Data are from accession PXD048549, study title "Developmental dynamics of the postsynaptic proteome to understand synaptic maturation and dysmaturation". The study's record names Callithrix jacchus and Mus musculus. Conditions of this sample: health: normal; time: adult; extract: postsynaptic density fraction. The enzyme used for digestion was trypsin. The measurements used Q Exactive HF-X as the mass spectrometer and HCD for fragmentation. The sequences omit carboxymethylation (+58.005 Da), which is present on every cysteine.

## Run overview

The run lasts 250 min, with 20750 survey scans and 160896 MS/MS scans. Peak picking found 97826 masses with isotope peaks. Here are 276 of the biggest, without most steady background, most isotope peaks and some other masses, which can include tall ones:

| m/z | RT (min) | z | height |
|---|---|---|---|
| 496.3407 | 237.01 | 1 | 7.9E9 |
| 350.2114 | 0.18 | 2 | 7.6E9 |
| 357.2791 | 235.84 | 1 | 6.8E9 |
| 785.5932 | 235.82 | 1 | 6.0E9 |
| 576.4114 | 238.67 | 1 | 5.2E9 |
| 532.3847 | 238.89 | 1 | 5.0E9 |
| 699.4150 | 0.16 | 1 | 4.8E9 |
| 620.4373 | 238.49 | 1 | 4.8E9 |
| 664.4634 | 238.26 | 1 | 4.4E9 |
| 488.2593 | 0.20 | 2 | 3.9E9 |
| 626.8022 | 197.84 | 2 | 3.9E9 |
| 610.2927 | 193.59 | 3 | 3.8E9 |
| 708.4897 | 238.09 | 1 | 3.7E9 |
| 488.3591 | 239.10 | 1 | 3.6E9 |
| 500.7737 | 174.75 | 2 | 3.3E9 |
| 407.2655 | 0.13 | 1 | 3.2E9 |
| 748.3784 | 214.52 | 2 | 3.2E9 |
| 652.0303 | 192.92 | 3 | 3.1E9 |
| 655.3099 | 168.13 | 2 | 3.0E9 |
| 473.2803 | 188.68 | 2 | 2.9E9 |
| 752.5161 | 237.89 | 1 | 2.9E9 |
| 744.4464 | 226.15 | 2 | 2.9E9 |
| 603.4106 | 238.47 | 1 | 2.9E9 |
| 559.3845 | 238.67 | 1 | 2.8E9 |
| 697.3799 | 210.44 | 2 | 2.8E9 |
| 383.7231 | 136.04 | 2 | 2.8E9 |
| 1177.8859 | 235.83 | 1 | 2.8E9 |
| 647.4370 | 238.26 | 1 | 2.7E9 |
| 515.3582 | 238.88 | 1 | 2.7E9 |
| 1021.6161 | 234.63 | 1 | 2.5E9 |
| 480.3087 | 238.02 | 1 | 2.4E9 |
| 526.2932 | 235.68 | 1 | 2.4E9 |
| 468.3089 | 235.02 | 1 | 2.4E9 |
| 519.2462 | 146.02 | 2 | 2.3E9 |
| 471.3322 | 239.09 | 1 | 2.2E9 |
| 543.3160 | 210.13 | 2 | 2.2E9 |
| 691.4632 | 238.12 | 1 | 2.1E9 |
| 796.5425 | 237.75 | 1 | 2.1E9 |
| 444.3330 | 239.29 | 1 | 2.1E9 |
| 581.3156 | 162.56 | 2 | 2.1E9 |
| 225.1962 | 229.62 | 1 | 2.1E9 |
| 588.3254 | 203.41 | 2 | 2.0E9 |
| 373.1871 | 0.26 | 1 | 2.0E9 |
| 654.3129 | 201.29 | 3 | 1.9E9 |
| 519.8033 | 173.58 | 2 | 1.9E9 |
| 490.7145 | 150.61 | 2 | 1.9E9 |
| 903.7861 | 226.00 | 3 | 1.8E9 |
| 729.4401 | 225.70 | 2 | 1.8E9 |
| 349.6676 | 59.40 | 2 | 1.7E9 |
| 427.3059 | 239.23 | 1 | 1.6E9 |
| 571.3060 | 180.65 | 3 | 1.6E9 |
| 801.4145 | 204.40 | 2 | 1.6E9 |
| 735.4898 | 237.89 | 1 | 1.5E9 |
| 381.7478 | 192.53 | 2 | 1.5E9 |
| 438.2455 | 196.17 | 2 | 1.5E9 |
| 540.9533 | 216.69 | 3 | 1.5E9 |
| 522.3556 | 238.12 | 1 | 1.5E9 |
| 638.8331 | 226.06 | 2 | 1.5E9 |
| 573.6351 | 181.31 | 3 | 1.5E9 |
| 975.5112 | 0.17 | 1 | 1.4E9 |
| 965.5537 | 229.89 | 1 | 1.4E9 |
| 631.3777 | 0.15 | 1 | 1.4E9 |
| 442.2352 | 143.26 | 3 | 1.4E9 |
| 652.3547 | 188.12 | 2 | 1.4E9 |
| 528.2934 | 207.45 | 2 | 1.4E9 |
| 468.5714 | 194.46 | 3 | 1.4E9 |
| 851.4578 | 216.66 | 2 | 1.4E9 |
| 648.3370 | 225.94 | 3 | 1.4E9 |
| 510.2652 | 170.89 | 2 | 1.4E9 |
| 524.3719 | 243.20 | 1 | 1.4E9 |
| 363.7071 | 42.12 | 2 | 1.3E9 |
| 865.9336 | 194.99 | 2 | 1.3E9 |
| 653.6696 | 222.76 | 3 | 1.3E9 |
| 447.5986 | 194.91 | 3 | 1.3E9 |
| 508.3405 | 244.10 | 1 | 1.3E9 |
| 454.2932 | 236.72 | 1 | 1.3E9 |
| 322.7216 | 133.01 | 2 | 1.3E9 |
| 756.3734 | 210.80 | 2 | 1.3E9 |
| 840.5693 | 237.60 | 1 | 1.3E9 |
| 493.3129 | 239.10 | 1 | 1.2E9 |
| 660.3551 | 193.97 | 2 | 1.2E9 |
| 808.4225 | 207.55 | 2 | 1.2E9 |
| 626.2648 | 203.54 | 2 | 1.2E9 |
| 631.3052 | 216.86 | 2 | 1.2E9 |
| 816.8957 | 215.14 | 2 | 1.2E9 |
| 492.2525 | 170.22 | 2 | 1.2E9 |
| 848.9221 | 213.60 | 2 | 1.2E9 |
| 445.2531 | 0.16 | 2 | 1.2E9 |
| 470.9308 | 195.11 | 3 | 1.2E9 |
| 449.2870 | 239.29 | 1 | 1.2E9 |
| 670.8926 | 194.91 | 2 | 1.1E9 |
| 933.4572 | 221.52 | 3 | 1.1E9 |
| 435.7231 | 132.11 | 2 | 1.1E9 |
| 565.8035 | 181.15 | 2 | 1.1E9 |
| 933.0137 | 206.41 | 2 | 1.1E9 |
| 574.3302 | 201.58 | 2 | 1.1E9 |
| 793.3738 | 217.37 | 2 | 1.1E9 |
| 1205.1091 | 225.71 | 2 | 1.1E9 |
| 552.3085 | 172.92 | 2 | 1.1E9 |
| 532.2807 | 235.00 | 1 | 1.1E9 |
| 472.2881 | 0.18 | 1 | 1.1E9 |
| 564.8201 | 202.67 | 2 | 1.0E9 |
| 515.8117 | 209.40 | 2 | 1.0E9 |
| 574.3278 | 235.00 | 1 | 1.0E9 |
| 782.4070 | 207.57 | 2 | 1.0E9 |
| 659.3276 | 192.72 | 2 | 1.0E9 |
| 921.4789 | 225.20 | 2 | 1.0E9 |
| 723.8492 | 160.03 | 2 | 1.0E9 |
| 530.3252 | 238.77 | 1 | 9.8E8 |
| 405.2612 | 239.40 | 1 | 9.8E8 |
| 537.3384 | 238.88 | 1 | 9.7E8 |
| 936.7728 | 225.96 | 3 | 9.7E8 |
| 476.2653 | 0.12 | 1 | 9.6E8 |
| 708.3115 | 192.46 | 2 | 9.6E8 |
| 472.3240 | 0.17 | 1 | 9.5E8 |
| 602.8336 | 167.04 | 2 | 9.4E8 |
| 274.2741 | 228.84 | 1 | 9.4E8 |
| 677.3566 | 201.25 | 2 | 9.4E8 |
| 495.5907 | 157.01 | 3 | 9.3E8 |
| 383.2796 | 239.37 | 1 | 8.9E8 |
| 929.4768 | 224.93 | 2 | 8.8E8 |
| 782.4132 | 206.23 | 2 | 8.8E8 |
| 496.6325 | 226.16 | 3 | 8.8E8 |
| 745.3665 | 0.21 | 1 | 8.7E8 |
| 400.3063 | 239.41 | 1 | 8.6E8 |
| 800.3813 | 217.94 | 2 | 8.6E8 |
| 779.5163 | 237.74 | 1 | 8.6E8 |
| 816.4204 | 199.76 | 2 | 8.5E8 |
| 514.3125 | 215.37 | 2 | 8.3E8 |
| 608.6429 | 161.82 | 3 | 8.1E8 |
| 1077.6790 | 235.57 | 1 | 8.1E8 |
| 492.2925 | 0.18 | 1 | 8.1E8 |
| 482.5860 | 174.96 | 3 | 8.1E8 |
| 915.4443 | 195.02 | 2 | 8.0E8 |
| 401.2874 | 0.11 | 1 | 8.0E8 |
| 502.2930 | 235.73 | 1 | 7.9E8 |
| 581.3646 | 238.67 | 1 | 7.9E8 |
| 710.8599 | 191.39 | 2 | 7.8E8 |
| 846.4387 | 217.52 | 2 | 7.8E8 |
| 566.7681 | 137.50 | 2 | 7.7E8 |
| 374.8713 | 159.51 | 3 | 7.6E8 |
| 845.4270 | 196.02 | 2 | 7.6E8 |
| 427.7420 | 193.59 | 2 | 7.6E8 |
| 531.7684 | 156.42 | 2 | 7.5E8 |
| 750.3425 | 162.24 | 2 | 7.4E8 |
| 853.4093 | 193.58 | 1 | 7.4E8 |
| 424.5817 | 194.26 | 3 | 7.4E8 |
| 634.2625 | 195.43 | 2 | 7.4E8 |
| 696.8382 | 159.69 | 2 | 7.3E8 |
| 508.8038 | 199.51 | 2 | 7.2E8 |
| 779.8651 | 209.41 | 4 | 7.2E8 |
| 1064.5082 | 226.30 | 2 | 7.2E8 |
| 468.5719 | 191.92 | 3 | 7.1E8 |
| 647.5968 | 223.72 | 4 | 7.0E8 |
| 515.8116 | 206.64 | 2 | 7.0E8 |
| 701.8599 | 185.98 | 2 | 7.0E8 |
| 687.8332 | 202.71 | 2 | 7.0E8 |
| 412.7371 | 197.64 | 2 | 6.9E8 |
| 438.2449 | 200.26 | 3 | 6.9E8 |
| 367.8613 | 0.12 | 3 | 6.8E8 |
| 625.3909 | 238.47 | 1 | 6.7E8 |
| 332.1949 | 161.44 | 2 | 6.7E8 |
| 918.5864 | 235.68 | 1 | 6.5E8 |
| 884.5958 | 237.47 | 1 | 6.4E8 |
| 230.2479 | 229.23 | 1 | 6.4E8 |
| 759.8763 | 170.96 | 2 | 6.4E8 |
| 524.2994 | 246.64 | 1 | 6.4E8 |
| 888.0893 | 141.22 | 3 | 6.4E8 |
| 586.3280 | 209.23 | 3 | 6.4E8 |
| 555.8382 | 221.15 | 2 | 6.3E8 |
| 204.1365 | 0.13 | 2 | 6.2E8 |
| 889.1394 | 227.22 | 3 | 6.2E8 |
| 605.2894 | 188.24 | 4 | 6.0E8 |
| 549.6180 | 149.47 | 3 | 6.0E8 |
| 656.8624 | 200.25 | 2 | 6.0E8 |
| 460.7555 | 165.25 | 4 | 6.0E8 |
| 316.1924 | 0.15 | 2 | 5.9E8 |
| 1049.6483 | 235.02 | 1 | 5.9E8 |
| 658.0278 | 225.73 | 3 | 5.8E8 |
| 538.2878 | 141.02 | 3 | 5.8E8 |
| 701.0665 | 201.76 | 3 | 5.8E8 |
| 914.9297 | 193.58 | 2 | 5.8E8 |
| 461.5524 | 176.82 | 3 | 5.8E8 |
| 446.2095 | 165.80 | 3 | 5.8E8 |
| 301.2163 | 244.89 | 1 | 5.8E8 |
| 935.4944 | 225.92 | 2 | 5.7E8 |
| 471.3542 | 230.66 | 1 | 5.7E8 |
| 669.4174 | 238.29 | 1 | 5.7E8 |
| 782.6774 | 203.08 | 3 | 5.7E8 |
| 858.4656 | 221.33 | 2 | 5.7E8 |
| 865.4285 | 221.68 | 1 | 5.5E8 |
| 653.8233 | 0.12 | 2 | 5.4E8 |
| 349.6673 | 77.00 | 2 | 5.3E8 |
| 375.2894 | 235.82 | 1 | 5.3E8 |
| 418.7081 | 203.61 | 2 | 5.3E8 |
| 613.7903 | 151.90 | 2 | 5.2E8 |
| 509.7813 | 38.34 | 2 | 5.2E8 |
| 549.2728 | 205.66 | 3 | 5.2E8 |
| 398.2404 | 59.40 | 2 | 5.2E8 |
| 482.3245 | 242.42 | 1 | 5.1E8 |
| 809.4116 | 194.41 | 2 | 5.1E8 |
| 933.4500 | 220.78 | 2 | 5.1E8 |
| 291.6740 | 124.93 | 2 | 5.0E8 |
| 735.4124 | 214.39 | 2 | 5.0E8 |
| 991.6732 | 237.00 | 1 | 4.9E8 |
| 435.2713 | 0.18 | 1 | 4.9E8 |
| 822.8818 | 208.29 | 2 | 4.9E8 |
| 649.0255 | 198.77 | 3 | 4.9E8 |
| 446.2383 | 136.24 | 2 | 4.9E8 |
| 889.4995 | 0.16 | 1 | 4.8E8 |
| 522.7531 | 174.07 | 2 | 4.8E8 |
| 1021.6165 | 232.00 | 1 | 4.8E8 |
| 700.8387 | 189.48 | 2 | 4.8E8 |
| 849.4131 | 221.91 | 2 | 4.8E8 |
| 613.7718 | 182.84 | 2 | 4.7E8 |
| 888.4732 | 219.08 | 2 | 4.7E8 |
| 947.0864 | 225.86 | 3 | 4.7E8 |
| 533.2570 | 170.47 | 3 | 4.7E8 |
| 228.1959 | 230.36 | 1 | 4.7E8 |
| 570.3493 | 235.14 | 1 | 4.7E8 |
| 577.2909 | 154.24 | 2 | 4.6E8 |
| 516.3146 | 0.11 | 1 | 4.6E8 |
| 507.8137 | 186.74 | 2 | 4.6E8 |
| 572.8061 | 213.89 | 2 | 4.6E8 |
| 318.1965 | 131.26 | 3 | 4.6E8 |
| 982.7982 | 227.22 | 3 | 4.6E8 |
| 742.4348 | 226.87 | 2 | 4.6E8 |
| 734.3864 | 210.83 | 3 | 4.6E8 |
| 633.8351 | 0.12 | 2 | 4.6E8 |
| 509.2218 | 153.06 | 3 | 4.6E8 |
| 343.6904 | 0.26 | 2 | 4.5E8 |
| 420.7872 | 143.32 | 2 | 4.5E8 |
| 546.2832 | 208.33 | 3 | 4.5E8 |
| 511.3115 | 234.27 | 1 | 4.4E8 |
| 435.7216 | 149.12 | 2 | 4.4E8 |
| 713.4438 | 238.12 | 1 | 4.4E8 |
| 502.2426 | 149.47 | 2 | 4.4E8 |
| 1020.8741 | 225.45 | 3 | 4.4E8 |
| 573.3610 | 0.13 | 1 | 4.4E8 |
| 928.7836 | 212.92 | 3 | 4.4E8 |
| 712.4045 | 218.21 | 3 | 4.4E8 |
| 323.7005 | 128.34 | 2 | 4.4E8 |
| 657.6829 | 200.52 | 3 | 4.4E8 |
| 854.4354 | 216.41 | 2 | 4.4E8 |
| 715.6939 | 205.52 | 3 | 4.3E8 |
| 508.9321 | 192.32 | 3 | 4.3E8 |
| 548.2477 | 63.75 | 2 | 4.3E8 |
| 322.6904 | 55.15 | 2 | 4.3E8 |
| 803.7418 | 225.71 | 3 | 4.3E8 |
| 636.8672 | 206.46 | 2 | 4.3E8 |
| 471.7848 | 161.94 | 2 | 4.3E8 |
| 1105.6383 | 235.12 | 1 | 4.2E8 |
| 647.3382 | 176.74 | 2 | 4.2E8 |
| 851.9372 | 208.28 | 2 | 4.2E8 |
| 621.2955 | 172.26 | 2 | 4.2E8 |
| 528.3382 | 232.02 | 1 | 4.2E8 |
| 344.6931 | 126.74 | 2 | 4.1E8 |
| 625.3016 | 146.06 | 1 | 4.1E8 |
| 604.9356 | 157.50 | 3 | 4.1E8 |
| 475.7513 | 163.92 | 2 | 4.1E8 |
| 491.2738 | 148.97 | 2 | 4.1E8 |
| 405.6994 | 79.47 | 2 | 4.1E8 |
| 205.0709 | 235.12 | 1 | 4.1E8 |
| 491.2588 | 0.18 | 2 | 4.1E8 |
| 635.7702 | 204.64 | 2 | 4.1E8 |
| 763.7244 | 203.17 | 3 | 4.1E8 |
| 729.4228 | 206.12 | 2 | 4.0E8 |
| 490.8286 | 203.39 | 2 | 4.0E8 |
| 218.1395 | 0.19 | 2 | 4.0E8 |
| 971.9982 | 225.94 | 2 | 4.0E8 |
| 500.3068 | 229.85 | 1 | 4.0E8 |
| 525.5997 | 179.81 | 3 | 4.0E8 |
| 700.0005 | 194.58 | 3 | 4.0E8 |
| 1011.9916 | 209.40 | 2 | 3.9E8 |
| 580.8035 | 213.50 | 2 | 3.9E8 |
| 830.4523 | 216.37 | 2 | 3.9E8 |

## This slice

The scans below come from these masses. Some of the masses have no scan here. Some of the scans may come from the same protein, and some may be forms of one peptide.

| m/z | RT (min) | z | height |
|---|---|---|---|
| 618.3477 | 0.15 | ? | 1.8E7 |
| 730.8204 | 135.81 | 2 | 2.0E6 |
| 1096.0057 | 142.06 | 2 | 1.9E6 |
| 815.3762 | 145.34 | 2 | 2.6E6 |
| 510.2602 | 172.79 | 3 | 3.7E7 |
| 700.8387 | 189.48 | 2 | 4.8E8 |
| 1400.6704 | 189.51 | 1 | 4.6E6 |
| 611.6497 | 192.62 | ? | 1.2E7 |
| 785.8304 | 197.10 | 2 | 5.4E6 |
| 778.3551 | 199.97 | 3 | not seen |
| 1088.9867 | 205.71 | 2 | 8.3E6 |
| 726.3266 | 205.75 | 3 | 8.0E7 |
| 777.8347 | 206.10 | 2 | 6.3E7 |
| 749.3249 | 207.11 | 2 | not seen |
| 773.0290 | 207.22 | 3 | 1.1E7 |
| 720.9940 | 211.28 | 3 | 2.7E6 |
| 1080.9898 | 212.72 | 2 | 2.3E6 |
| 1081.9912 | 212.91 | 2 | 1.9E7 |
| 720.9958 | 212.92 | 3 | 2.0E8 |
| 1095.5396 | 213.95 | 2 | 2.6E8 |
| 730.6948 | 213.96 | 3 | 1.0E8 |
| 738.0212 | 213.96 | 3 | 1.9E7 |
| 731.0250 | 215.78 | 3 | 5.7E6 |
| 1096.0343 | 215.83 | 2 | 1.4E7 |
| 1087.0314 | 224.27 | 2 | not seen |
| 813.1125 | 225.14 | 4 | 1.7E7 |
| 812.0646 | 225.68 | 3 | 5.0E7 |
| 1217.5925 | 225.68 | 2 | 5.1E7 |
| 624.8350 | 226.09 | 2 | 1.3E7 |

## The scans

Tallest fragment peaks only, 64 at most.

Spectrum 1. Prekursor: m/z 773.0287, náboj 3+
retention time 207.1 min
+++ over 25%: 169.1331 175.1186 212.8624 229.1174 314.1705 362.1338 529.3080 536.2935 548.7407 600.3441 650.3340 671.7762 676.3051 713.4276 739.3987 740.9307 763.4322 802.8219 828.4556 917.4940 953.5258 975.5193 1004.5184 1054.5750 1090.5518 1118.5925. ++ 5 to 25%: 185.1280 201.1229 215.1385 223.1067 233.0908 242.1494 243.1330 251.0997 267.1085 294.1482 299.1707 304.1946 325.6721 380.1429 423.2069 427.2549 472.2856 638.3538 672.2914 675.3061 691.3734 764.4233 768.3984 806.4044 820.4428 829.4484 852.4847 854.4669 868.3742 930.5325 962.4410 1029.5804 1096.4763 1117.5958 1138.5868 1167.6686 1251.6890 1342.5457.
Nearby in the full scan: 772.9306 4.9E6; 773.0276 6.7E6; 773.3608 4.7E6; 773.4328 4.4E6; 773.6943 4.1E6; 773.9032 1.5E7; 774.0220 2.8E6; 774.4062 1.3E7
Candidate: REHINLGCDMDFDIAGPSIR - very strong, 99%
Fragment assignments: 600.3441 y6 | 529.3080 y5 | 828.4556 y8 | 713.4276 y7 | 536.2935 b4 | 175.1186 y1 | 802.8219 b13²⁺ | 975.5193 y9 | 650.3340 b5 | 548.7407 b9²⁺ | 671.7762 b11²⁺ | 1090.5518 y10 | 1096.4763 b9 | 423.2069 b3 | 1342.5457 b11 | 325.6721 b5²⁺ | 472.2856 y4 | 820.4428 b7 | 242.1494 int(IAG)

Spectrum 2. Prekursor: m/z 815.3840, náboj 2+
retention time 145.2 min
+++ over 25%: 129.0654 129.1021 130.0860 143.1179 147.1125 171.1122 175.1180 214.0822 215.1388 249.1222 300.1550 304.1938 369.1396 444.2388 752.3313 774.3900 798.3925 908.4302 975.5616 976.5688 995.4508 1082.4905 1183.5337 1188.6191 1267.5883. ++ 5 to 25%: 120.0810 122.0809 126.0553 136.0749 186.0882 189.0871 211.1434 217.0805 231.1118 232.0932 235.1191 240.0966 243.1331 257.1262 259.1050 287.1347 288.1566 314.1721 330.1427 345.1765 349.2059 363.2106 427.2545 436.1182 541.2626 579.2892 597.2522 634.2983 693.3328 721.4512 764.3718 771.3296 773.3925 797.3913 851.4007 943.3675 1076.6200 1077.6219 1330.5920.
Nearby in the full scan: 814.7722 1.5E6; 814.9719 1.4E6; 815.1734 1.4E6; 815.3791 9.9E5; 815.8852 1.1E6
Candidate: GLEFTSSGSANTETTK - very strong, 99%
Fragment assignments: 171.1122 b2 | 143.1179 a2 | 1082.4905 y11 | 300.1550 b3 | 129.1021 y1-H2O | 908.4302 y9 | 1183.5337 y12 | 147.1125 y1 | 995.4508 y10 | 130.0860 y1-NH3 | 120.0810 Imm-F | 349.2059 y3 | 1330.5920 y13 | 287.1347 int(ANT) | 579.2892 y5 | 764.3718 y7 | 693.3328 y6 | 851.4007 y8

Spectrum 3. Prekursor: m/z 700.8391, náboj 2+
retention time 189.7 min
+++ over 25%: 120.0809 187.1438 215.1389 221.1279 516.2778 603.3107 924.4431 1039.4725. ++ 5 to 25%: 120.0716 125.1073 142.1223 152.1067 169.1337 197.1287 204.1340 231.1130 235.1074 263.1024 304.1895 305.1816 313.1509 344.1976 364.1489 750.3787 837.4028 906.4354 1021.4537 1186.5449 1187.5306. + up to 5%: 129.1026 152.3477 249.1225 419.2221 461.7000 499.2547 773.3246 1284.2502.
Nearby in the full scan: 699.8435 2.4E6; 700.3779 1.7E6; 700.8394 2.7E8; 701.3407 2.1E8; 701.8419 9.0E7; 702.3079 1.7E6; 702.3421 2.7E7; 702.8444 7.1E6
Candidate: LTFDSSFSPNTGK - very strong, 99%
Fragment assignments: 120.0809 Imm-F | 516.2778 y5 | 187.1438 a2 | 215.1389 b2 | 603.3107 y6 | 1039.4725 y10 | 924.4431 y9 | 221.1279 int(TF-CO) | 1186.5449 y11 | 837.4028 y8 | 750.3787 y7 | 263.1024 int(FD) | 197.1287 b2-H2O | 364.1489 int(TFD) | 305.1816 y3 | 204.1340 y2 | 235.1074 int(SF) | 313.1509 int(PNT) | 1021.4537 y10-H2O | 344.1976 b3-H2O | 906.4354 y9-H2O | 231.1130 int(TF-H2O) | 499.2547 y5-NH3 | 129.1026 y1-H2O | 249.1225 int(TF) | 419.2221 y4

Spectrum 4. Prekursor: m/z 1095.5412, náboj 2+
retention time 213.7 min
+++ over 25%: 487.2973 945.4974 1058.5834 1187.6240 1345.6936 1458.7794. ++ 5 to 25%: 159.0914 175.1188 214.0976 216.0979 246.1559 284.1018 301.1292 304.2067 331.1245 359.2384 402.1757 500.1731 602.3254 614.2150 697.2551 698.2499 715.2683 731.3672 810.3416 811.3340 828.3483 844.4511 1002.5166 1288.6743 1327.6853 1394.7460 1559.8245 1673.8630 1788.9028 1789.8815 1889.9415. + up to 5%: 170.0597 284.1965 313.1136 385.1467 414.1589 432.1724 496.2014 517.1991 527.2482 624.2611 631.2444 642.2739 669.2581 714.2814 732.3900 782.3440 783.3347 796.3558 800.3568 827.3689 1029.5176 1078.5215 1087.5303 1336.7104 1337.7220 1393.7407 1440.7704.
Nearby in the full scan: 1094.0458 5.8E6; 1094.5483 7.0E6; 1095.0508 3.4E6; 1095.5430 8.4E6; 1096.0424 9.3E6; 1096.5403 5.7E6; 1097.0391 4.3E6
Candidate: WNTDNTLGTEITLEDQLAR - very strong, 99%
Fragment assignments: 1345.6936 y12 | 945.4974 y8 | 1458.7794 y13 | 487.2973 y4 | 1058.5834 y9 | 1187.6240 y10 | 159.0914 Imm-W | 1288.6743 y11 | 731.3672 y6 | 844.4511 y7 | 301.1292 b2 | 1559.8245 y14 | 602.3254 y5 | 284.1018 b2-NH3 | 175.1188 y1 | 1327.6853 y12-H2O | 715.2683 b6-NH3 | 1673.8630 y15 | 1788.9028 y16 | 828.3483 b7-NH3 | 246.1559 y2 | 216.0979 int(NT) | 331.1245 int(NTD) | 1889.9415 y17 | 402.1757 b3 | 500.1731 b4-NH3 | 359.2384 y3 | 614.2150 b5-NH3 | 714.2814 b6-H2O | 313.1136 int(NTD-H2O) | 827.3689 b7-H2O | 517.1991 b4 | 1440.7704 y13-H2O | 385.1467 b3-NH3 | 631.2444 b5 | 432.1724 int(TDNT)

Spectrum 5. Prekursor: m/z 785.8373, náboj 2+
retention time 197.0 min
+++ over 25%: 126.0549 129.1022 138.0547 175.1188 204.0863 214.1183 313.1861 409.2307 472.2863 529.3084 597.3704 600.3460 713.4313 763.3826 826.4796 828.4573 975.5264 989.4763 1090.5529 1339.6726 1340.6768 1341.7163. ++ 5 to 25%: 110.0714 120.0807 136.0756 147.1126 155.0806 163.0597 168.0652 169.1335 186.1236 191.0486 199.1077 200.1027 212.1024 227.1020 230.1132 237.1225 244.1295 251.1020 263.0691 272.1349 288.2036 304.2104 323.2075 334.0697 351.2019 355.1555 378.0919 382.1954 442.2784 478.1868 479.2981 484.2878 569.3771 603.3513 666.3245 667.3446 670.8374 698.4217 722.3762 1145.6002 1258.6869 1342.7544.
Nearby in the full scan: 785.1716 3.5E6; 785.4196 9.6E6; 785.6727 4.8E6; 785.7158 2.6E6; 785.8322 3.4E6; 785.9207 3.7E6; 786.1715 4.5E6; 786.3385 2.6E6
Against scan 1, the neutral mass is about 746.40 Da lighter. The peaks in common include that scan's y1, y4, y5, y6, y7, y8, y9 and y10.
Candidate: GCDM(ox)DFDIAGPSIR - strong, 90%
Fragment assignments: 600.3460 y6 | 529.3084 y5 | 828.4573 y8 | 175.1188 y1 | 713.4313 y7 | 975.5264 y9 | 1090.5529 y10 | 472.2863 y4 | 334.0697 b3 | 120.0807 Imm-F | 191.0486 a2 | 288.2036 y2

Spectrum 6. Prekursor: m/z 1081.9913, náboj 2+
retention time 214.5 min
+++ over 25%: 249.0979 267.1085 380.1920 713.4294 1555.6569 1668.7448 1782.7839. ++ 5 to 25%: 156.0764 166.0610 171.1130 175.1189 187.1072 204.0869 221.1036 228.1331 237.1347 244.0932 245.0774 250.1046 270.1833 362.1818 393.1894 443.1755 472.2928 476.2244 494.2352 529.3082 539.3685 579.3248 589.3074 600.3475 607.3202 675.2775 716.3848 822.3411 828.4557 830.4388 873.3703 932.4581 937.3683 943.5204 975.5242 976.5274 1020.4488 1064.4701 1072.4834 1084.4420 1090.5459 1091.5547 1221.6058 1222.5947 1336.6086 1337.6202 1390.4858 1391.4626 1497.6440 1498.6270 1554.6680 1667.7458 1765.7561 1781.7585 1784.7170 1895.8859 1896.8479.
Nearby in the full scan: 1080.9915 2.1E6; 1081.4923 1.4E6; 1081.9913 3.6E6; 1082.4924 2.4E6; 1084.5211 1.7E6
Candidate: EHINLGCDMDFDIAGPSIR with an M+2 precursor - very strong, 99%
Fragment assignments: 267.1085 b2 | 249.0979 b2-H2O | 380.1920 b3 | 713.4294 y7 | 1668.7448 y15 isotope | 476.2244 b4-H2O | 1554.6680 y14 | 529.3082 y5 | 494.2352 b4 | 600.3475 y6 | 976.5274 y9 isotope | 362.1818 b3-H2O | 975.5242 y9 | 607.3202 b5 | 175.1189 y1 | 1221.6058 y11 | 1337.6202 y12 isotope | 589.3074 b5-H2O | 1091.5547 y10 isotope | 228.1331 int(IN) | 1090.5459 y10 | 1781.7585 y16 | 472.2928 y4 | 1072.4834 precursor-NH3²⁺ | 579.3248 a5 | 1497.6440 y13 | 1667.7458 y15 | 828.4557 y8 | 1336.6086 y12 | 171.1130 int(LG)

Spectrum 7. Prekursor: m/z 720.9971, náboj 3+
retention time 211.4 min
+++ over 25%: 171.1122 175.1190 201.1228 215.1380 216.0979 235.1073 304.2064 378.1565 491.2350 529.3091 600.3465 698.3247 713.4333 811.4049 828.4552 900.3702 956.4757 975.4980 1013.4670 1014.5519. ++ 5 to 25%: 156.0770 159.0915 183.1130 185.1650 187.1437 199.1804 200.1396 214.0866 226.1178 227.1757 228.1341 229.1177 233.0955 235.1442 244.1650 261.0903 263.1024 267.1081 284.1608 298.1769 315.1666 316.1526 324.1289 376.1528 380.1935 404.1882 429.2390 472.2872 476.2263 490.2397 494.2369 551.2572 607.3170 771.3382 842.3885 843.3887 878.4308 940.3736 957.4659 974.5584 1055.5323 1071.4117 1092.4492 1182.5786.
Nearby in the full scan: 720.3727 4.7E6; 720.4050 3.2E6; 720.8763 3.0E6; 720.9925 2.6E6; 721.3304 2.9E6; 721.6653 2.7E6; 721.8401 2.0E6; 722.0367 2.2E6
Relative to scan 1, the neutral mass is about 156.09 Da lighter. Shared peaks include scan 1's y1, y4, y5, y6, y7 and y8. Moved by the same mass: scan 1's b3 to 267.1081 (b2 here), b4 to 380.1935 (b3 here), b5 to 494.2369 (b4 here), b9 to 940.3736 (b8 here).
Candidate: EHINLGCDMDFDIAGPSIR - very strong, 99%
Fragment assignments: 600.3465 y6 | 529.3091 y5 | 828.4552 y8 | 175.1190 y1 | 713.4333 y7 | 228.1341 y4-NH3²⁺ | 940.3736 b8 | 267.1081 b2 | 380.1935 b3 | 607.3170 b5 | 298.1769 int(PSI) | 472.2872 y4 | 1071.4117 b9 | 226.1178 int(AGP) | 494.2369 b4 | 476.2263 b4-H2O

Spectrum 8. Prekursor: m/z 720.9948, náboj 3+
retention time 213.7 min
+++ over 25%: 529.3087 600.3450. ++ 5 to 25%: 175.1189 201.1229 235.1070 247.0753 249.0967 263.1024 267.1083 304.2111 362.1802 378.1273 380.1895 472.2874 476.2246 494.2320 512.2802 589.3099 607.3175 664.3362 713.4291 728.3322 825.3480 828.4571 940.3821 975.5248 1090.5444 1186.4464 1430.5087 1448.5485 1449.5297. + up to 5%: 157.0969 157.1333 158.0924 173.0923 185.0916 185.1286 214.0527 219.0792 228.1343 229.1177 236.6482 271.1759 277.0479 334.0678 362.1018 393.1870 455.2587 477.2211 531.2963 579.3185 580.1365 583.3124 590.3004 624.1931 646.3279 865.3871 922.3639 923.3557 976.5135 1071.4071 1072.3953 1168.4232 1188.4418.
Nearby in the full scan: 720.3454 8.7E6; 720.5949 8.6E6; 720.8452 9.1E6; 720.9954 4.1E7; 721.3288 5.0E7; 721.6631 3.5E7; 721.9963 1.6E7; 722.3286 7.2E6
The same precursor as scan 7, but 2 min later. Recurring here: that scan's b5, b8, y1, y4, y5, y6, y7 and y8.
Candidate: EHINLGCDMDFDIAGPSIR - very strong, 99%
Fragment assignments: 600.3450 y6 | 529.3087 y5 | 472.2874 y4 | 713.4291 y7 | 828.4571 y8 | 1448.5485 b12 | 175.1189 y1 | 607.3175 b5 | 1186.4464 b10 | 263.1024 int(DF) | 940.3821 b8 | 201.1229 int(SI) | 380.1895 b3 | 235.1070 int(DF-CO) | 494.2320 b4 | 249.0967 b2-H2O | 267.1083 b2 | 378.1273 int(DFD) | 476.2246 b4-H2O | 975.5248 y9 | 247.0753 int(DM) | 664.3362 b6 | 589.3099 b5-H2O | 825.3480 b7 | 1090.5444 y10 | 362.1802 b3-H2O | 512.2802 y5-NH3 | 455.2587 y4-NH3 | 362.1018 int(DMD) | 922.3639 b8-H2O | 277.0479 int(CD) | 228.1343 y4-NH3²⁺ | 219.0792 int(DM-CO) | 185.0916 int(PS) | 229.1177 int(DI) | 646.3279 b6-H2O | 334.0678 int(GCD) | 583.3124 y6-NH3 | 185.1286 int(IA) | 157.1333 int(IA-CO) | 923.3557 b8-NH3 | 271.1759 y2-NH3 | 158.0924 y1-NH3 | 157.0969 int(PS-CO) | 236.6482 y4²⁺

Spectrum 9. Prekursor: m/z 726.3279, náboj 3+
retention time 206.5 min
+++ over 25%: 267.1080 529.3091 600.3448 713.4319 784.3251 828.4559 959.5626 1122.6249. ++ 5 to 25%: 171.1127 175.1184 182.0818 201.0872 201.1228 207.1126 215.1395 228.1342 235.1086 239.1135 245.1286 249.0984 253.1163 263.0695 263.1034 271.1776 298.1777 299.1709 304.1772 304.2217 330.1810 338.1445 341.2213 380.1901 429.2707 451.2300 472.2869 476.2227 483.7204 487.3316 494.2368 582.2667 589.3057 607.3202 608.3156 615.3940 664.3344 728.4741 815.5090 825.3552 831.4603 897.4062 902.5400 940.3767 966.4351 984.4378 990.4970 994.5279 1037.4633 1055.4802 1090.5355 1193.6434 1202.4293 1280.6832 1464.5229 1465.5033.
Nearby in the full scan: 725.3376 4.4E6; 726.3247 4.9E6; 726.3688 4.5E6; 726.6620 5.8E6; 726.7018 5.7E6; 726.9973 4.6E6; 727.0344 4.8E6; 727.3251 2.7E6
Compared with scan 7, this peptide measures about 15.99 Da heavier. Shared peaks include that scan's b5, b8, y1, y4, y5, y6, y7 and y8.
Candidate: EHINLGCDM(ox)DFDIAGPSIR - very strong, 99%
Fragment assignments: 600.3448 y6 | 529.3091 y5 | 828.4559 y8 | 267.1080 b2 | 713.4319 y7 | 249.0984 b2-H2O | 201.1228 int(SI) | 472.2869 y4 | 171.1127 int(LG) | 228.1342 y4-NH3²⁺ | 175.1184 y1 | 607.3202 b5 | 380.1901 b3 | 589.3057 b5-H2O | 664.3344 b6 | 494.2368 b4 | 235.1086 int(DF-CO) | 239.1135 a2 | 1202.4293 b10 | 263.1034 int(DF) | 263.0695 int(DM(ox)) | 940.3767 b8 | 825.3552 b7 | 1464.5229 b12 | 271.1776 y2-NH3 | 476.2227 b4-H2O | 298.1777 int(PSI) | 1090.5355 y10

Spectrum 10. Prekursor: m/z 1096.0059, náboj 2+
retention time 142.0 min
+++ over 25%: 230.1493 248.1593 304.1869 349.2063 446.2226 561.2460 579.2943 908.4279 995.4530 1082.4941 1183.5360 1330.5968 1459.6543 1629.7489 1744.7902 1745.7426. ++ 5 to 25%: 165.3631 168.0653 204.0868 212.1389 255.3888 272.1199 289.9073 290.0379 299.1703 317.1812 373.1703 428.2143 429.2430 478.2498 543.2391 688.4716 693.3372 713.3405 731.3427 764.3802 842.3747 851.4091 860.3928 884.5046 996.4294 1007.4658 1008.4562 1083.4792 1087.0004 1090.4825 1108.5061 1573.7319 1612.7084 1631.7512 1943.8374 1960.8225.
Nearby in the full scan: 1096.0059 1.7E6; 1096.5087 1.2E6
Candidate: TKSENGSEFISSGSSNTETTK - strong, 90%
Fragment assignments: 230.1493 b2 | 349.2063 y3 | 579.2943 y5 | 248.1593 y2 | 446.2226 b4 | 478.2498 y4 | 212.1389 b2-H2O | 317.1812 b3 | 1612.7084 b16 | 299.1703 b3-H2O | 693.3372 y6 | 543.2391 b5-NH3 | 1943.8374 b19 | 1631.7512 y16 | 1087.0004 precursor-H2O²⁺ | 428.2143 b4-H2O

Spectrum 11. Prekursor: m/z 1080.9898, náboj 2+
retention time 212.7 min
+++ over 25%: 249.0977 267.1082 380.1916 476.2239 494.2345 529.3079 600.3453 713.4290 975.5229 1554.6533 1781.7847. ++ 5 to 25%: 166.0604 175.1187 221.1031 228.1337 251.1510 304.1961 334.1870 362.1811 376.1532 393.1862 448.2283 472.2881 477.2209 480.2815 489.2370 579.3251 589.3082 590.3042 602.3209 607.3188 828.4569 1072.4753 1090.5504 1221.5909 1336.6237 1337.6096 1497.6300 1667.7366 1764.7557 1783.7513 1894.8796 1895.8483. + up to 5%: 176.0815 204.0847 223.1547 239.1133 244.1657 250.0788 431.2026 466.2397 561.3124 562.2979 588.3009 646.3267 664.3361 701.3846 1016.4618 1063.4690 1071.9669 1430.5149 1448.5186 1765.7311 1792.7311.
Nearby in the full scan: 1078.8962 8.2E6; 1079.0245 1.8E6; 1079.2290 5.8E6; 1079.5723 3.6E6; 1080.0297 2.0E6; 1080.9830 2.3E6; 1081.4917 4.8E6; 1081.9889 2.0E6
Same neutral mass as scan 8, at another charge. Recurring here: that scan's y1, y4, y5, y6, y7, y8, y9 and y10.
Candidate: EHINLGCDMDFDIAGPSIR - very strong, 99%
Fragment assignments: 267.1082 b2 | 249.0977 b2-H2O | 1554.6533 y14 | 380.1916 b3 | 1781.7847 y16 | 713.4290 y7 | 476.2239 b4-H2O | 975.5229 y9 | 529.3079 y5 | 494.2345 b4 | 600.3453 y6 | 1667.7366 y15 | 1221.5909 y11 | 362.1811 b3-H2O | 607.3188 b5 | 1894.8796 y17 | 175.1187 y1 | 589.3082 b5-H2O | 1497.6300 y13 | 1336.6237 y12 | 1090.5504 y10 | 472.2881 y4 | 579.3251 a5 | 828.4569 y8 | 228.1337 int(IN) | 1072.4753 precursor-NH3²⁺ | 251.1510 int(HI) | 1764.7557 y16-NH3 | 664.3361 b6 | 646.3267 b6-H2O | 1016.4618 y18²⁺ | 239.1133 a2 | 466.2397 a4 | 223.1547 int(HI-CO)

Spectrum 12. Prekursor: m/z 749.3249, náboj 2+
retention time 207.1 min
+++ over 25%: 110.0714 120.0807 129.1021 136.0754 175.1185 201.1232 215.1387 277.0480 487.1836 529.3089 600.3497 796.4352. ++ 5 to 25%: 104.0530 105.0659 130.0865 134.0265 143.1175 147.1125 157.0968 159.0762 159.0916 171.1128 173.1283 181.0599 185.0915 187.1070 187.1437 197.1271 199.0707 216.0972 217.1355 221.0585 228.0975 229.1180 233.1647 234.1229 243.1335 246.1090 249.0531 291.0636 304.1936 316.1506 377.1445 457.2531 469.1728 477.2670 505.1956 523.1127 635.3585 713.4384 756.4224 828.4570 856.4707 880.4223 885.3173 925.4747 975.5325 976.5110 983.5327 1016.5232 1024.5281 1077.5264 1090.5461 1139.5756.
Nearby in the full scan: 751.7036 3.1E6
Relative to scan 8, this peptide measures about 663.33 Da lighter. Recurring here: scan 8's y1, y5, y6, y7, y8, y9 and y10. Moved by the same mass: scan 8's b8 to 277.0480 (b2 here), b10 to 523.1127 (b4 here).
Candidate: CDMDFDIAGPSIR - very strong, 99%
Fragment assignments: 120.0807 Imm-F | 175.1185 y1 | 277.0480 b2 | 600.3497 y6 | 529.3089 y5 | 828.4570 y8 | 249.0531 a2 | 713.4384 y7 | 104.0530 Imm-M | 975.5325 y9 | 134.0265 a1 | 1090.5461 y10 | 523.1127 b4

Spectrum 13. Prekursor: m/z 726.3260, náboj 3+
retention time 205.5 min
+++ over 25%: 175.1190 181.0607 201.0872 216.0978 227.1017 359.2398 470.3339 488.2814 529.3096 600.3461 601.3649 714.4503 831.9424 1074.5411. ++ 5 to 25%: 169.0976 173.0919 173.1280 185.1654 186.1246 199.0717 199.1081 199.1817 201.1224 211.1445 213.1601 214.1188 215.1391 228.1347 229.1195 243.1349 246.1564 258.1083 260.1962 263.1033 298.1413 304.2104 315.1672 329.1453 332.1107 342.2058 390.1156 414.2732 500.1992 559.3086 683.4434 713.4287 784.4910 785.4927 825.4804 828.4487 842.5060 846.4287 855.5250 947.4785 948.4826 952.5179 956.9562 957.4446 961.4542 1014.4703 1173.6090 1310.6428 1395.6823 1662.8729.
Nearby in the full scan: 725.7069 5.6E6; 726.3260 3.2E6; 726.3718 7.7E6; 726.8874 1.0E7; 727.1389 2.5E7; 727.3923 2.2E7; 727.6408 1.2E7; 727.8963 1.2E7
The same precursor as scan 9. Shared peaks include scan 9's y1, y5, y6 and y7.
Candidate: EHINLGCDM(ox)DFDIAGPSIR - strong, 90%
Fragment assignments: 600.3461 y6 | 529.3096 y5 | 175.1190 y1 | 713.4287 y7 | 228.1347 y4-NH3²⁺

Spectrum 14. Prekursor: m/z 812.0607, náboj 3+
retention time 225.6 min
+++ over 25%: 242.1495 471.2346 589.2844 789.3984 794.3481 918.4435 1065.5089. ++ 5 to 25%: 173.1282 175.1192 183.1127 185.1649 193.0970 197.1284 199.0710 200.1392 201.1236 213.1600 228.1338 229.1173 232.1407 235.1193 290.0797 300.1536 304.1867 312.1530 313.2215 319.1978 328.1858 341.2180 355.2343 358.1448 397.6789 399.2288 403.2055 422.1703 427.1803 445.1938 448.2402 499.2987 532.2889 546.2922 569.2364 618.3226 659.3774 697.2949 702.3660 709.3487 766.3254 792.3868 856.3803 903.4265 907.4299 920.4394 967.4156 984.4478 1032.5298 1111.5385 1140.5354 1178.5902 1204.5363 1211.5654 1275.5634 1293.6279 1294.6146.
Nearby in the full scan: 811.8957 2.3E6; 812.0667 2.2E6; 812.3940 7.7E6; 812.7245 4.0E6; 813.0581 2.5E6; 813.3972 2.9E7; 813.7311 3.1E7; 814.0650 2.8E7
Candidate: GALVLGYEGWLAGYQM(ox)NFETAK - strong, 90%
Fragment assignments: 242.1495 b3 | 341.2180 b4 | 1204.5363 y10 | 1275.5634 y11 | 1140.5354 y10-CH4SO | 201.1236 y2-NH3 | 1211.5654 y11-CH4SO | 856.3803 y7 | 709.3487 y6 | 313.2215 a4 | 200.1392 y2-H2O | 319.1978 y3 | 967.4156 y8-NH3 | 984.4478 y8 | 792.3868 y7-CH4SO | 448.2402 y4

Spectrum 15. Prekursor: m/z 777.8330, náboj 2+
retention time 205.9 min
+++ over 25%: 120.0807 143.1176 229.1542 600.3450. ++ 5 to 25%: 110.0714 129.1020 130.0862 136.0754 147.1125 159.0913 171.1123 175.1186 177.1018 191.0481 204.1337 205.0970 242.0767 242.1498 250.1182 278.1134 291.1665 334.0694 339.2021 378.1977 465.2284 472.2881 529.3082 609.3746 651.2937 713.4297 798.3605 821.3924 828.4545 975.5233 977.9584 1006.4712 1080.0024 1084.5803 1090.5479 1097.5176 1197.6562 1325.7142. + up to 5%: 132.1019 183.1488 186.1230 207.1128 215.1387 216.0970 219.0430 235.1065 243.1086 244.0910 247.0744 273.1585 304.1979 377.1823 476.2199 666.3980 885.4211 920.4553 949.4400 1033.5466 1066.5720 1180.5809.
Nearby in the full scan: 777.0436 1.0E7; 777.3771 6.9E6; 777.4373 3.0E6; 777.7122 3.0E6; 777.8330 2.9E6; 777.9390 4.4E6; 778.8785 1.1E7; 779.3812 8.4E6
Relative to scan 5, this peptide measures about 16.01 Da lighter. The peaks in common include that scan's y1, y4, y5, y6, y7, y8, y9 and y10.
Candidate: GCDMDFDIAGPSIR - very strong, 99%
Fragment assignments: 120.0807 Imm-F | 600.3450 y6 | 529.3082 y5 | 334.0694 b3 | 175.1186 y1 | 828.4545 y8 | 1090.5479 y10 | 713.4297 y7 | 975.5233 y9 | 339.2021 int(IAGP) | 242.1498 int(IAG) | 191.0481 a2 | 472.2881 y4 | 219.0430 b2

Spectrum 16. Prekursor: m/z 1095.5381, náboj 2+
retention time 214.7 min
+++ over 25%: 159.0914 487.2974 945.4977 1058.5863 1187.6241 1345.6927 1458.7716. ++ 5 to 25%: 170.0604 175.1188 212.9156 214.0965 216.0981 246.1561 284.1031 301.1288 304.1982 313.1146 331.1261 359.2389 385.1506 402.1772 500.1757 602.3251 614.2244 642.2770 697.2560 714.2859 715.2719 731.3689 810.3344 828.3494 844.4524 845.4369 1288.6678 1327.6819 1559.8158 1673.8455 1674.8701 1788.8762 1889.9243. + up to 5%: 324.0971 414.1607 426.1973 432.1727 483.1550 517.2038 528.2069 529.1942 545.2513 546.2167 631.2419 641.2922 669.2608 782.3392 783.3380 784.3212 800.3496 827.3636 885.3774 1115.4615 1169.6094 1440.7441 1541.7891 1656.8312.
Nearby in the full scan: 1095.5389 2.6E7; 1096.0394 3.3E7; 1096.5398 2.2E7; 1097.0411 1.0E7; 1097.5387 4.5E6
The same precursor as scan 4. Shared peaks include scan 4's y10, y11, y12, y13, y14, y15, y16 and y17.
Candidate: WNTDNTLGTEITLEDQLAR - very strong, 99%
Fragment assignments: 1345.6927 y12 | 945.4977 y8 | 1458.7716 y13 | 159.0914 Imm-W | 1058.5863 y9 | 487.2974 y4 | 1187.6241 y10 | 1288.6678 y11 | 731.3689 y6 | 602.3251 y5 | 284.1031 b2-NH3 | 301.1288 b2 | 175.1188 y1 | 1559.8158 y14 | 844.4524 y7 | 246.1561 y2 | 715.2719 b6-NH3 | 216.0981 int(NT) | 1327.6819 y12-H2O | 500.1757 b4-NH3 | 1673.8455 y15 | 828.3494 b7-NH3 | 331.1261 int(NTD) | 1788.8762 y16 | 1889.9243 y17 | 359.2389 y3 | 402.1772 b3 | 614.2244 b5-NH3 | 313.1146 int(NTD-H2O) | 385.1506 b3-NH3 | 714.2859 b6-H2O | 517.2038 b4 | 432.1727 int(TDNT) | 827.3636 b7-H2O | 1169.6094 y10-H2O | 1115.4615 b10-NH3 | 631.2419 b5 | 885.3774 b8-NH3 | 1440.7441 y13-H2O | 1656.8312 y15-NH3

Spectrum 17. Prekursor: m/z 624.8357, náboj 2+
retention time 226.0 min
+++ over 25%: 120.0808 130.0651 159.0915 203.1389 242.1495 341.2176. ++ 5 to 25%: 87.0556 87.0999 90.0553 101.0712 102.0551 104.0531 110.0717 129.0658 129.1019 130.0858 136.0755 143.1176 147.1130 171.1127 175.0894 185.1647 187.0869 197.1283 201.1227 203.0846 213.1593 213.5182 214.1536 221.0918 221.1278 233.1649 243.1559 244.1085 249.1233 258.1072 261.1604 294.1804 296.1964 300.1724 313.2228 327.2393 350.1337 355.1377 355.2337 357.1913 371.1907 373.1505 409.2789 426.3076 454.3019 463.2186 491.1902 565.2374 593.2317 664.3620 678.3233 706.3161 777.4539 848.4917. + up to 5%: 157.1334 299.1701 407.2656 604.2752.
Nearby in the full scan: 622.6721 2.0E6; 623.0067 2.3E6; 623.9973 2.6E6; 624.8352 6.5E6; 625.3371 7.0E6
Relative to scan 14, this peptide measures about 1185.50 Da lighter. Recurring here: that scan's b3 and b4. Shifted by that mass: scan 14's y11 to 90.0553 (y1 here).
Candidate: GALVLGYEGWLA - very strong, 99%
Fragment assignments: 242.1495 b3 | 159.0915 Imm-W | 203.1389 y2 | 341.2176 b4 | 313.2228 a4 | 136.0755 Imm-Y | 373.1505 int(EGW) | 101.0712 a2 | 90.0553 y1 | 426.3076 a5 | 350.1337 int(GYE) | 357.1913 int(GWL) | 355.1377 int(EGW-H2O) | 463.2186 int(LGYE) | 102.0551 Imm-E | 454.3019 b5 | 129.0658 b2 | 214.1536 a3

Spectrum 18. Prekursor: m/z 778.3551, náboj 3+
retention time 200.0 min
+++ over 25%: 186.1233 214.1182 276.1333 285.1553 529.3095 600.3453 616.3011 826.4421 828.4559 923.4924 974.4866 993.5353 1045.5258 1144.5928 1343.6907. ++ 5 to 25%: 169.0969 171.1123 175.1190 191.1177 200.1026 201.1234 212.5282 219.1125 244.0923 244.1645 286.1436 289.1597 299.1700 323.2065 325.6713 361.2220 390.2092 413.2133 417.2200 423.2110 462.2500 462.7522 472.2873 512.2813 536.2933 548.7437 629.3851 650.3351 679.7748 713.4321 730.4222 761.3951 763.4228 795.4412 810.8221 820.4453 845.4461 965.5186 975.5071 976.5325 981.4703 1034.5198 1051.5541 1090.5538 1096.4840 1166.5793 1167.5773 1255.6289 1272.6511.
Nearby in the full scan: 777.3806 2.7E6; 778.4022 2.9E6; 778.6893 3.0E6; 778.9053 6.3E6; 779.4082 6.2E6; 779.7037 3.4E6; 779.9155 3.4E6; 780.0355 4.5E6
Compared with scan 1, the neutral mass is about 15.98 Da heavier. Shared peaks include scan 1's b9²⁺, y1, y4, y5, y6, y7, y8 and y10. Moved by the same mass, divided by the ion's charge: that scan's b11²⁺ to 679.7748, b13²⁺ to 810.8221.
Candidate: REHINLGCDM(ox)DFDIAGPSIR - strong, 90%
Fragment assignments: 600.3453 y6 | 529.3095 y5 | 828.4559 y8 | 285.1553 int(NLG) | 713.4321 y7 | 175.1190 y1 | 650.3351 b5 | 512.2813 y5-NH3 | 536.2933 b4 | 810.8221 b13²⁺ | 763.4228 b6 | 1090.5538 y10 | 820.4453 b7 | 325.6713 b5²⁺ | 472.2873 y4 | 548.7437 b9²⁺ | 1096.4840 b9 | 423.2110 b3 | 679.7748 b11²⁺

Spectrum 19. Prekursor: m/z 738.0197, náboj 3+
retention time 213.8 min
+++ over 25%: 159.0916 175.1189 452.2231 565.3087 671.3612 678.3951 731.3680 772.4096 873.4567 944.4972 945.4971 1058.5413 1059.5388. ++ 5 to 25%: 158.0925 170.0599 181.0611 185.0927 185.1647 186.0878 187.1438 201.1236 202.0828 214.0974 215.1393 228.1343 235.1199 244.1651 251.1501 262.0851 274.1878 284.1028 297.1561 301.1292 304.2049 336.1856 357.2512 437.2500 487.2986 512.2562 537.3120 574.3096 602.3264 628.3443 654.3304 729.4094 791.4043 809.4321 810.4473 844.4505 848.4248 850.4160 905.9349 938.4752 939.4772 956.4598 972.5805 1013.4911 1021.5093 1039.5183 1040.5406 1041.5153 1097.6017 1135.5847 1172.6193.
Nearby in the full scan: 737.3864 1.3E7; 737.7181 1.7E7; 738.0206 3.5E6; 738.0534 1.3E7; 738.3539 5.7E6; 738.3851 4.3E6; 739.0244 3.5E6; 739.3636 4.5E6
Against scan 4, this peptide measures about 21.97 Da heavier. The peaks in common include scan 4's b2, y1, y4, y5, y6, y7 and y8.
Candidate: WNTDNTLGTEITLEDQLAR with a sodium ion in place of a proton (+21.982 Da) (unlocalised) - strong, 90%
Fragment assignments: 945.4971 y8 | 159.0916 Imm-W | 175.1189 y1 | 731.3680 y6 | 284.1028 b2-NH3 | 487.2986 y4 | 602.3264 y5 | 844.4505 y7 | 956.4598 y17²⁺ | 1013.4911 y18²⁺ | 158.0925 y1-NH3 | 791.4043 y14²⁺ | 301.1292 b2 | 848.4248 y15²⁺ | 905.9349 y16²⁺

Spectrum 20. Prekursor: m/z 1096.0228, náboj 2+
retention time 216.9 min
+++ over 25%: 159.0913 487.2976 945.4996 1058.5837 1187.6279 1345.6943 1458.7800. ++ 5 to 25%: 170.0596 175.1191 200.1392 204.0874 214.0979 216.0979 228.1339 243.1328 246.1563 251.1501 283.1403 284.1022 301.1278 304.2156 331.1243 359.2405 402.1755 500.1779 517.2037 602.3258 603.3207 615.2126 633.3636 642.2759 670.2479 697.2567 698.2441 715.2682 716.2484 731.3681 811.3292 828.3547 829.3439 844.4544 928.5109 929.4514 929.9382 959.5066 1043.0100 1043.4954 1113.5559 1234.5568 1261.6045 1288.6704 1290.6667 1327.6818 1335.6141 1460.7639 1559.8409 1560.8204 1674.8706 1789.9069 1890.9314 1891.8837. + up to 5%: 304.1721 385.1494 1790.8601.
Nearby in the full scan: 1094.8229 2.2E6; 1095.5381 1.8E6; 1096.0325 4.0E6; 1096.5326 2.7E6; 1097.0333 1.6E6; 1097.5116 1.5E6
Against scan 4, this peptide measures about 0.96 Da heavier. Recurring here: that scan's y7, y8, y9, y10, y11, y12, y13 and y14. Moved by the same mass: that scan's y17 to 1890.9314.
Candidate: WNTDN(deam)TLGTEITLEDQLAR - very strong, 98%
Fragment assignments: 1345.6943 y12 | 945.4996 y8 | 1458.7800 y13 | 159.0913 Imm-W | 487.2976 y4 | 1058.5837 y9 | 1187.6279 y10 | 602.3258 y5 | 175.1191 y1 | 1288.6704 y11 | 284.1022 b2-NH3 | 301.1278 b2 | 731.3681 y6 | 844.4544 y7 | 1559.8409 y14 | 1327.6818 y12-H2O | 828.3547 b7-H2O | 246.1563 y2 | 1890.9314 y17 | 216.0979 int(NT) | 716.2484 b6-NH3 | 829.3439 b7-NH3 | 715.2682 b6-H2O | 500.1779 b4-NH3 | 402.1755 b3 | 359.2405 y3 | 517.2037 b4 | 331.1243 int(NTD) | 243.1328 int(EI) | 385.1494 b3-NH3

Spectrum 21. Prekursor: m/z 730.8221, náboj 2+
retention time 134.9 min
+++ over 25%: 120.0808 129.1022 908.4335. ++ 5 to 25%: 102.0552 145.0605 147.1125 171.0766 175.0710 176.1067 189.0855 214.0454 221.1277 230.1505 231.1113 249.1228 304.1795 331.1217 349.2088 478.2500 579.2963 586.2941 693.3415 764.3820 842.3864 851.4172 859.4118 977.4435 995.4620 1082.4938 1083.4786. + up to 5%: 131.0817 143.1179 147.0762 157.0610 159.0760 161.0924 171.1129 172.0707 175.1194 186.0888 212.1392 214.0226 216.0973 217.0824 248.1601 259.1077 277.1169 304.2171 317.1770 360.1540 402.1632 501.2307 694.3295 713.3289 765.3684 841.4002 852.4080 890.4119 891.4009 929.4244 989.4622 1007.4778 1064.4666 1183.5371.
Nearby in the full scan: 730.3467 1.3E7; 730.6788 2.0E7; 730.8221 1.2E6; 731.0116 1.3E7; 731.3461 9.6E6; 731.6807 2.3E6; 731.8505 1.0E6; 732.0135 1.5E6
Candidate: EFTSSGSANTETTK with an M+1 precursor - strong, 85%; none of these - very weak, 15%
Fragment assignments: 120.0808 Imm-F | 129.1022 y1-H2O | 908.4335 y9 | 995.4620 y10 | 349.2088 y3 | 693.3415 y6 | 1082.4938 y11 | 230.1505 y2-H2O | 764.3820 y7 | 851.4172 y8 | 102.0552 a1 | 249.1228 a2 | 579.2963 y5 | 147.1125 y1 | 171.0766 int(TS-H2O) | 478.2500 y4 | 145.0605 int(SG) | 175.0710 int(SS) | 977.4435 y10-H2O | 189.0855 int(TS) | 248.1601 y2 | 360.1540 b3-H2O | 147.0762 int(SS-CO) | 186.0888 int(AN) | 890.4119 y9-H2O | 1183.5371 y12 | 216.0973 int(NT) | 157.0610 int(SS-H2O) | 159.0760 int(SA) | 891.4009 y9-NH3 | 259.1077 b2-H2O | 277.1169 b2 | 161.0924 int(TS-CO) | 131.0817 int(SA-CO)

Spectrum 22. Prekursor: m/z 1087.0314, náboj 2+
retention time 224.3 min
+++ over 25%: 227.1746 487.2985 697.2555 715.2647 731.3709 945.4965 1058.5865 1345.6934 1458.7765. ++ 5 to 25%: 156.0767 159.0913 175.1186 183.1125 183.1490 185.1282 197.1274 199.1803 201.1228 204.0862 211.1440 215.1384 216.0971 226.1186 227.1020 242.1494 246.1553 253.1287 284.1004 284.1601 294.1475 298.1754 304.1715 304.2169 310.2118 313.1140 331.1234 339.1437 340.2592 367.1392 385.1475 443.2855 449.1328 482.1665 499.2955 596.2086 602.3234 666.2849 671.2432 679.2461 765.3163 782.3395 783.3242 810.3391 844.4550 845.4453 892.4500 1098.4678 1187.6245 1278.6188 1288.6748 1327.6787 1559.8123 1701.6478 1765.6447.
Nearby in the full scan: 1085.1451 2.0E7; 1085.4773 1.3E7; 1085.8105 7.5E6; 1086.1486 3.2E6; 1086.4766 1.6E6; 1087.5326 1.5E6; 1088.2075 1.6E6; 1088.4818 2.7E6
Relative to scan 16, the neutral mass is about 17.01 Da lighter. Recurring here: that scan's y7, y8, y9, y10, y11, y12, y13 and y14.
Candidate: WN(-nh3)TDNTLGTEITLEDQLAR - moderate, 70%; none of these - very weak, 30%
Fragment assignments: 1345.6934 y12 | 697.2555 b6-H2O | 715.2647 b6 | 945.4965 y8 | 1458.7765 y13 | 1058.5865 y9 | 731.3709 y6 | 487.2985 y4 | 602.3234 y5 | 844.4550 y7 | 175.1186 y1 | 1187.6245 y10 | 1288.6748 y11 | 367.1392 b3-H2O | 385.1475 b3 | 482.1665 b4-H2O | 1327.6787 y12-H2O | 810.3391 b7-H2O | 246.1553 y2 | 242.1494 int(QL) | 216.0971 int(NT) | 284.1004 b2 | 197.1274 int(TL-H2O) | 215.1384 int(TL) | 313.1140 int(TDN-H2O) | 331.1234 int(TDN) | 596.2086 b5-H2O | 185.1282 int(LA) | 1559.8123 y14 | 159.0913 Imm-W

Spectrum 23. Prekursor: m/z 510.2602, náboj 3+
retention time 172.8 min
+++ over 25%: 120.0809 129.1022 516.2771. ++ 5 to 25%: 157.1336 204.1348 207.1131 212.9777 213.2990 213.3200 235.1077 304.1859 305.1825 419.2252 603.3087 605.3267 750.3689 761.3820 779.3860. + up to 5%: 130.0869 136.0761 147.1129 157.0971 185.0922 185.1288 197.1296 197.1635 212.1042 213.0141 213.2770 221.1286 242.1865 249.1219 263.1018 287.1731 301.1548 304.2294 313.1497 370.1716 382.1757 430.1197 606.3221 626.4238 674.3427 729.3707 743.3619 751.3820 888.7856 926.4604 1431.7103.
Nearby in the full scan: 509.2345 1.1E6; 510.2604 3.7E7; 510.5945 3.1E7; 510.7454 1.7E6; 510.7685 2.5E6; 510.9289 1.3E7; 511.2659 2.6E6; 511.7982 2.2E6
Relative to scan 3, the neutral mass is about 128.10 Da heavier. The peaks in common include scan 3's y2, y3, y4, y5, y6 and y7.
Candidate: KLTFDSSFSPNTGK - very strong, 99%
Fragment assignments: 120.0809 Imm-F | 516.2771 y5 | 129.1022 y1-H2O | 603.3087 y6 | 305.1825 y3 | 204.1348 y2 | 207.1131 int(SF-CO) | 779.3860 b7 | 605.3267 b5 | 761.3820 b7-H2O | 750.3689 y7 | 235.1077 int(SF) | 419.2252 y4 | 212.1042 int(PN) | 157.0971 int(SP-CO) | 130.0869 y1-NH3 | 313.1497 int(PNT) | 242.1865 b2 | 221.1286 int(TF-CO) | 926.4604 b8 | 674.3427 b6-H2O | 263.1018 int(FD) | 147.1129 y1 | 287.1731 y3-H2O | 249.1219 int(TF) | 185.0922 int(SP) | 370.1716 int(PNTG)

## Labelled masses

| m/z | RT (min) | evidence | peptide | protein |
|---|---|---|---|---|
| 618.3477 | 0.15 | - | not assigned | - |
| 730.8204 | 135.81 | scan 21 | EFTSSGSANTETTK with an M+1 precursor | VDAC1 |
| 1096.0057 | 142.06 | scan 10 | TKSENGSEFISSGSSNTETTK | a variant or close relative of VDAC1 |
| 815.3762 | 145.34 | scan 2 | GLEFTSSGSANTETTK | VDAC1 |
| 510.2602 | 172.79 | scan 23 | KLTFDSSFSPNTGK | VDAC1 |
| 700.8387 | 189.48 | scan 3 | LTFDSSFSPNTGK | VDAC1 |
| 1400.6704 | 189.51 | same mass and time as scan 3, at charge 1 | LTFDSSFSPNTGK | VDAC1 |
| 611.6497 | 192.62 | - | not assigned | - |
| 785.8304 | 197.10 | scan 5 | GCDM(ox)DFDIAGPSIR | VDAC1 |
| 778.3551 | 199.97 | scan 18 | REHINLGCDM(ox)DFDIAGPSIR | VDAC1 |
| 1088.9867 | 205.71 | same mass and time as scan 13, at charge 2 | EHINLGCDM(ox)DFDIAGPSIR | VDAC1 |
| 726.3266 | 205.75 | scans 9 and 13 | EHINLGCDM(ox)DFDIAGPSIR | VDAC1 |
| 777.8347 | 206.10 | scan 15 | GCDMDFDIAGPSIR | VDAC1 |
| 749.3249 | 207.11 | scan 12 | CDMDFDIAGPSIR | VDAC1 |
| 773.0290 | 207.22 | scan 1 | REHINLGCDMDFDIAGPSIR | VDAC1 |
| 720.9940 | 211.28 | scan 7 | EHINLGCDMDFDIAGPSIR | VDAC1 |
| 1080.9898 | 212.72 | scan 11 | EHINLGCDMDFDIAGPSIR | VDAC1 |
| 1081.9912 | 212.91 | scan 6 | EHINLGCDMDFDIAGPSIR with an M+2 precursor | VDAC1 |
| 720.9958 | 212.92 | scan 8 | EHINLGCDMDFDIAGPSIR | VDAC1 |
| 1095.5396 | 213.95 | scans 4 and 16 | WNTDNTLGTEITLEDQLAR | VDAC1 |
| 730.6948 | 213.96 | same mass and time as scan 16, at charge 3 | WNTDNTLGTEITLEDQLAR | VDAC1 |
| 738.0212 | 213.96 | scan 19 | WNTDNTLGTEITLEDQLAR + a sodium ion in place of a proton (+21.982 Da) (site open) | VDAC1 |
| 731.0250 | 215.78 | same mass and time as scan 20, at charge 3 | WNTDN(deam)TLGTEITLEDQLAR | VDAC1 |
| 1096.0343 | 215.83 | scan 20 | WNTDN(deam)TLGTEITLEDQLAR | VDAC1 |
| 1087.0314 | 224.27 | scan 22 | WN(-nh3)TDNTLGTEITLEDQLAR (uncertain) | VDAC1, if the peptide is right |
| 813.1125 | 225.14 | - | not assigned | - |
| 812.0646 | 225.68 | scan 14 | GALVLGYEGWLAGYQM(ox)NFETAK | VDAC1 |
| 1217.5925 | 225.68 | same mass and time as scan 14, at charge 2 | GALVLGYEGWLAGYQM(ox)NFETAK | VDAC1 |
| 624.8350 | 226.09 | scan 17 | GALVLGYEGWLA | VDAC1 |

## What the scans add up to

- Scans 1, 2, 3, 4, 5, 6, 7, 8, 9, 10, 11, 12, 13, 14, 15, 16, 17, 18, 19, 20, 21 and 23: 12 peptides of Non-selective voltage-gated ion channel VDAC1 (VDAC1, U3BG37) or of its close relatives. Scan 22 may belong here too.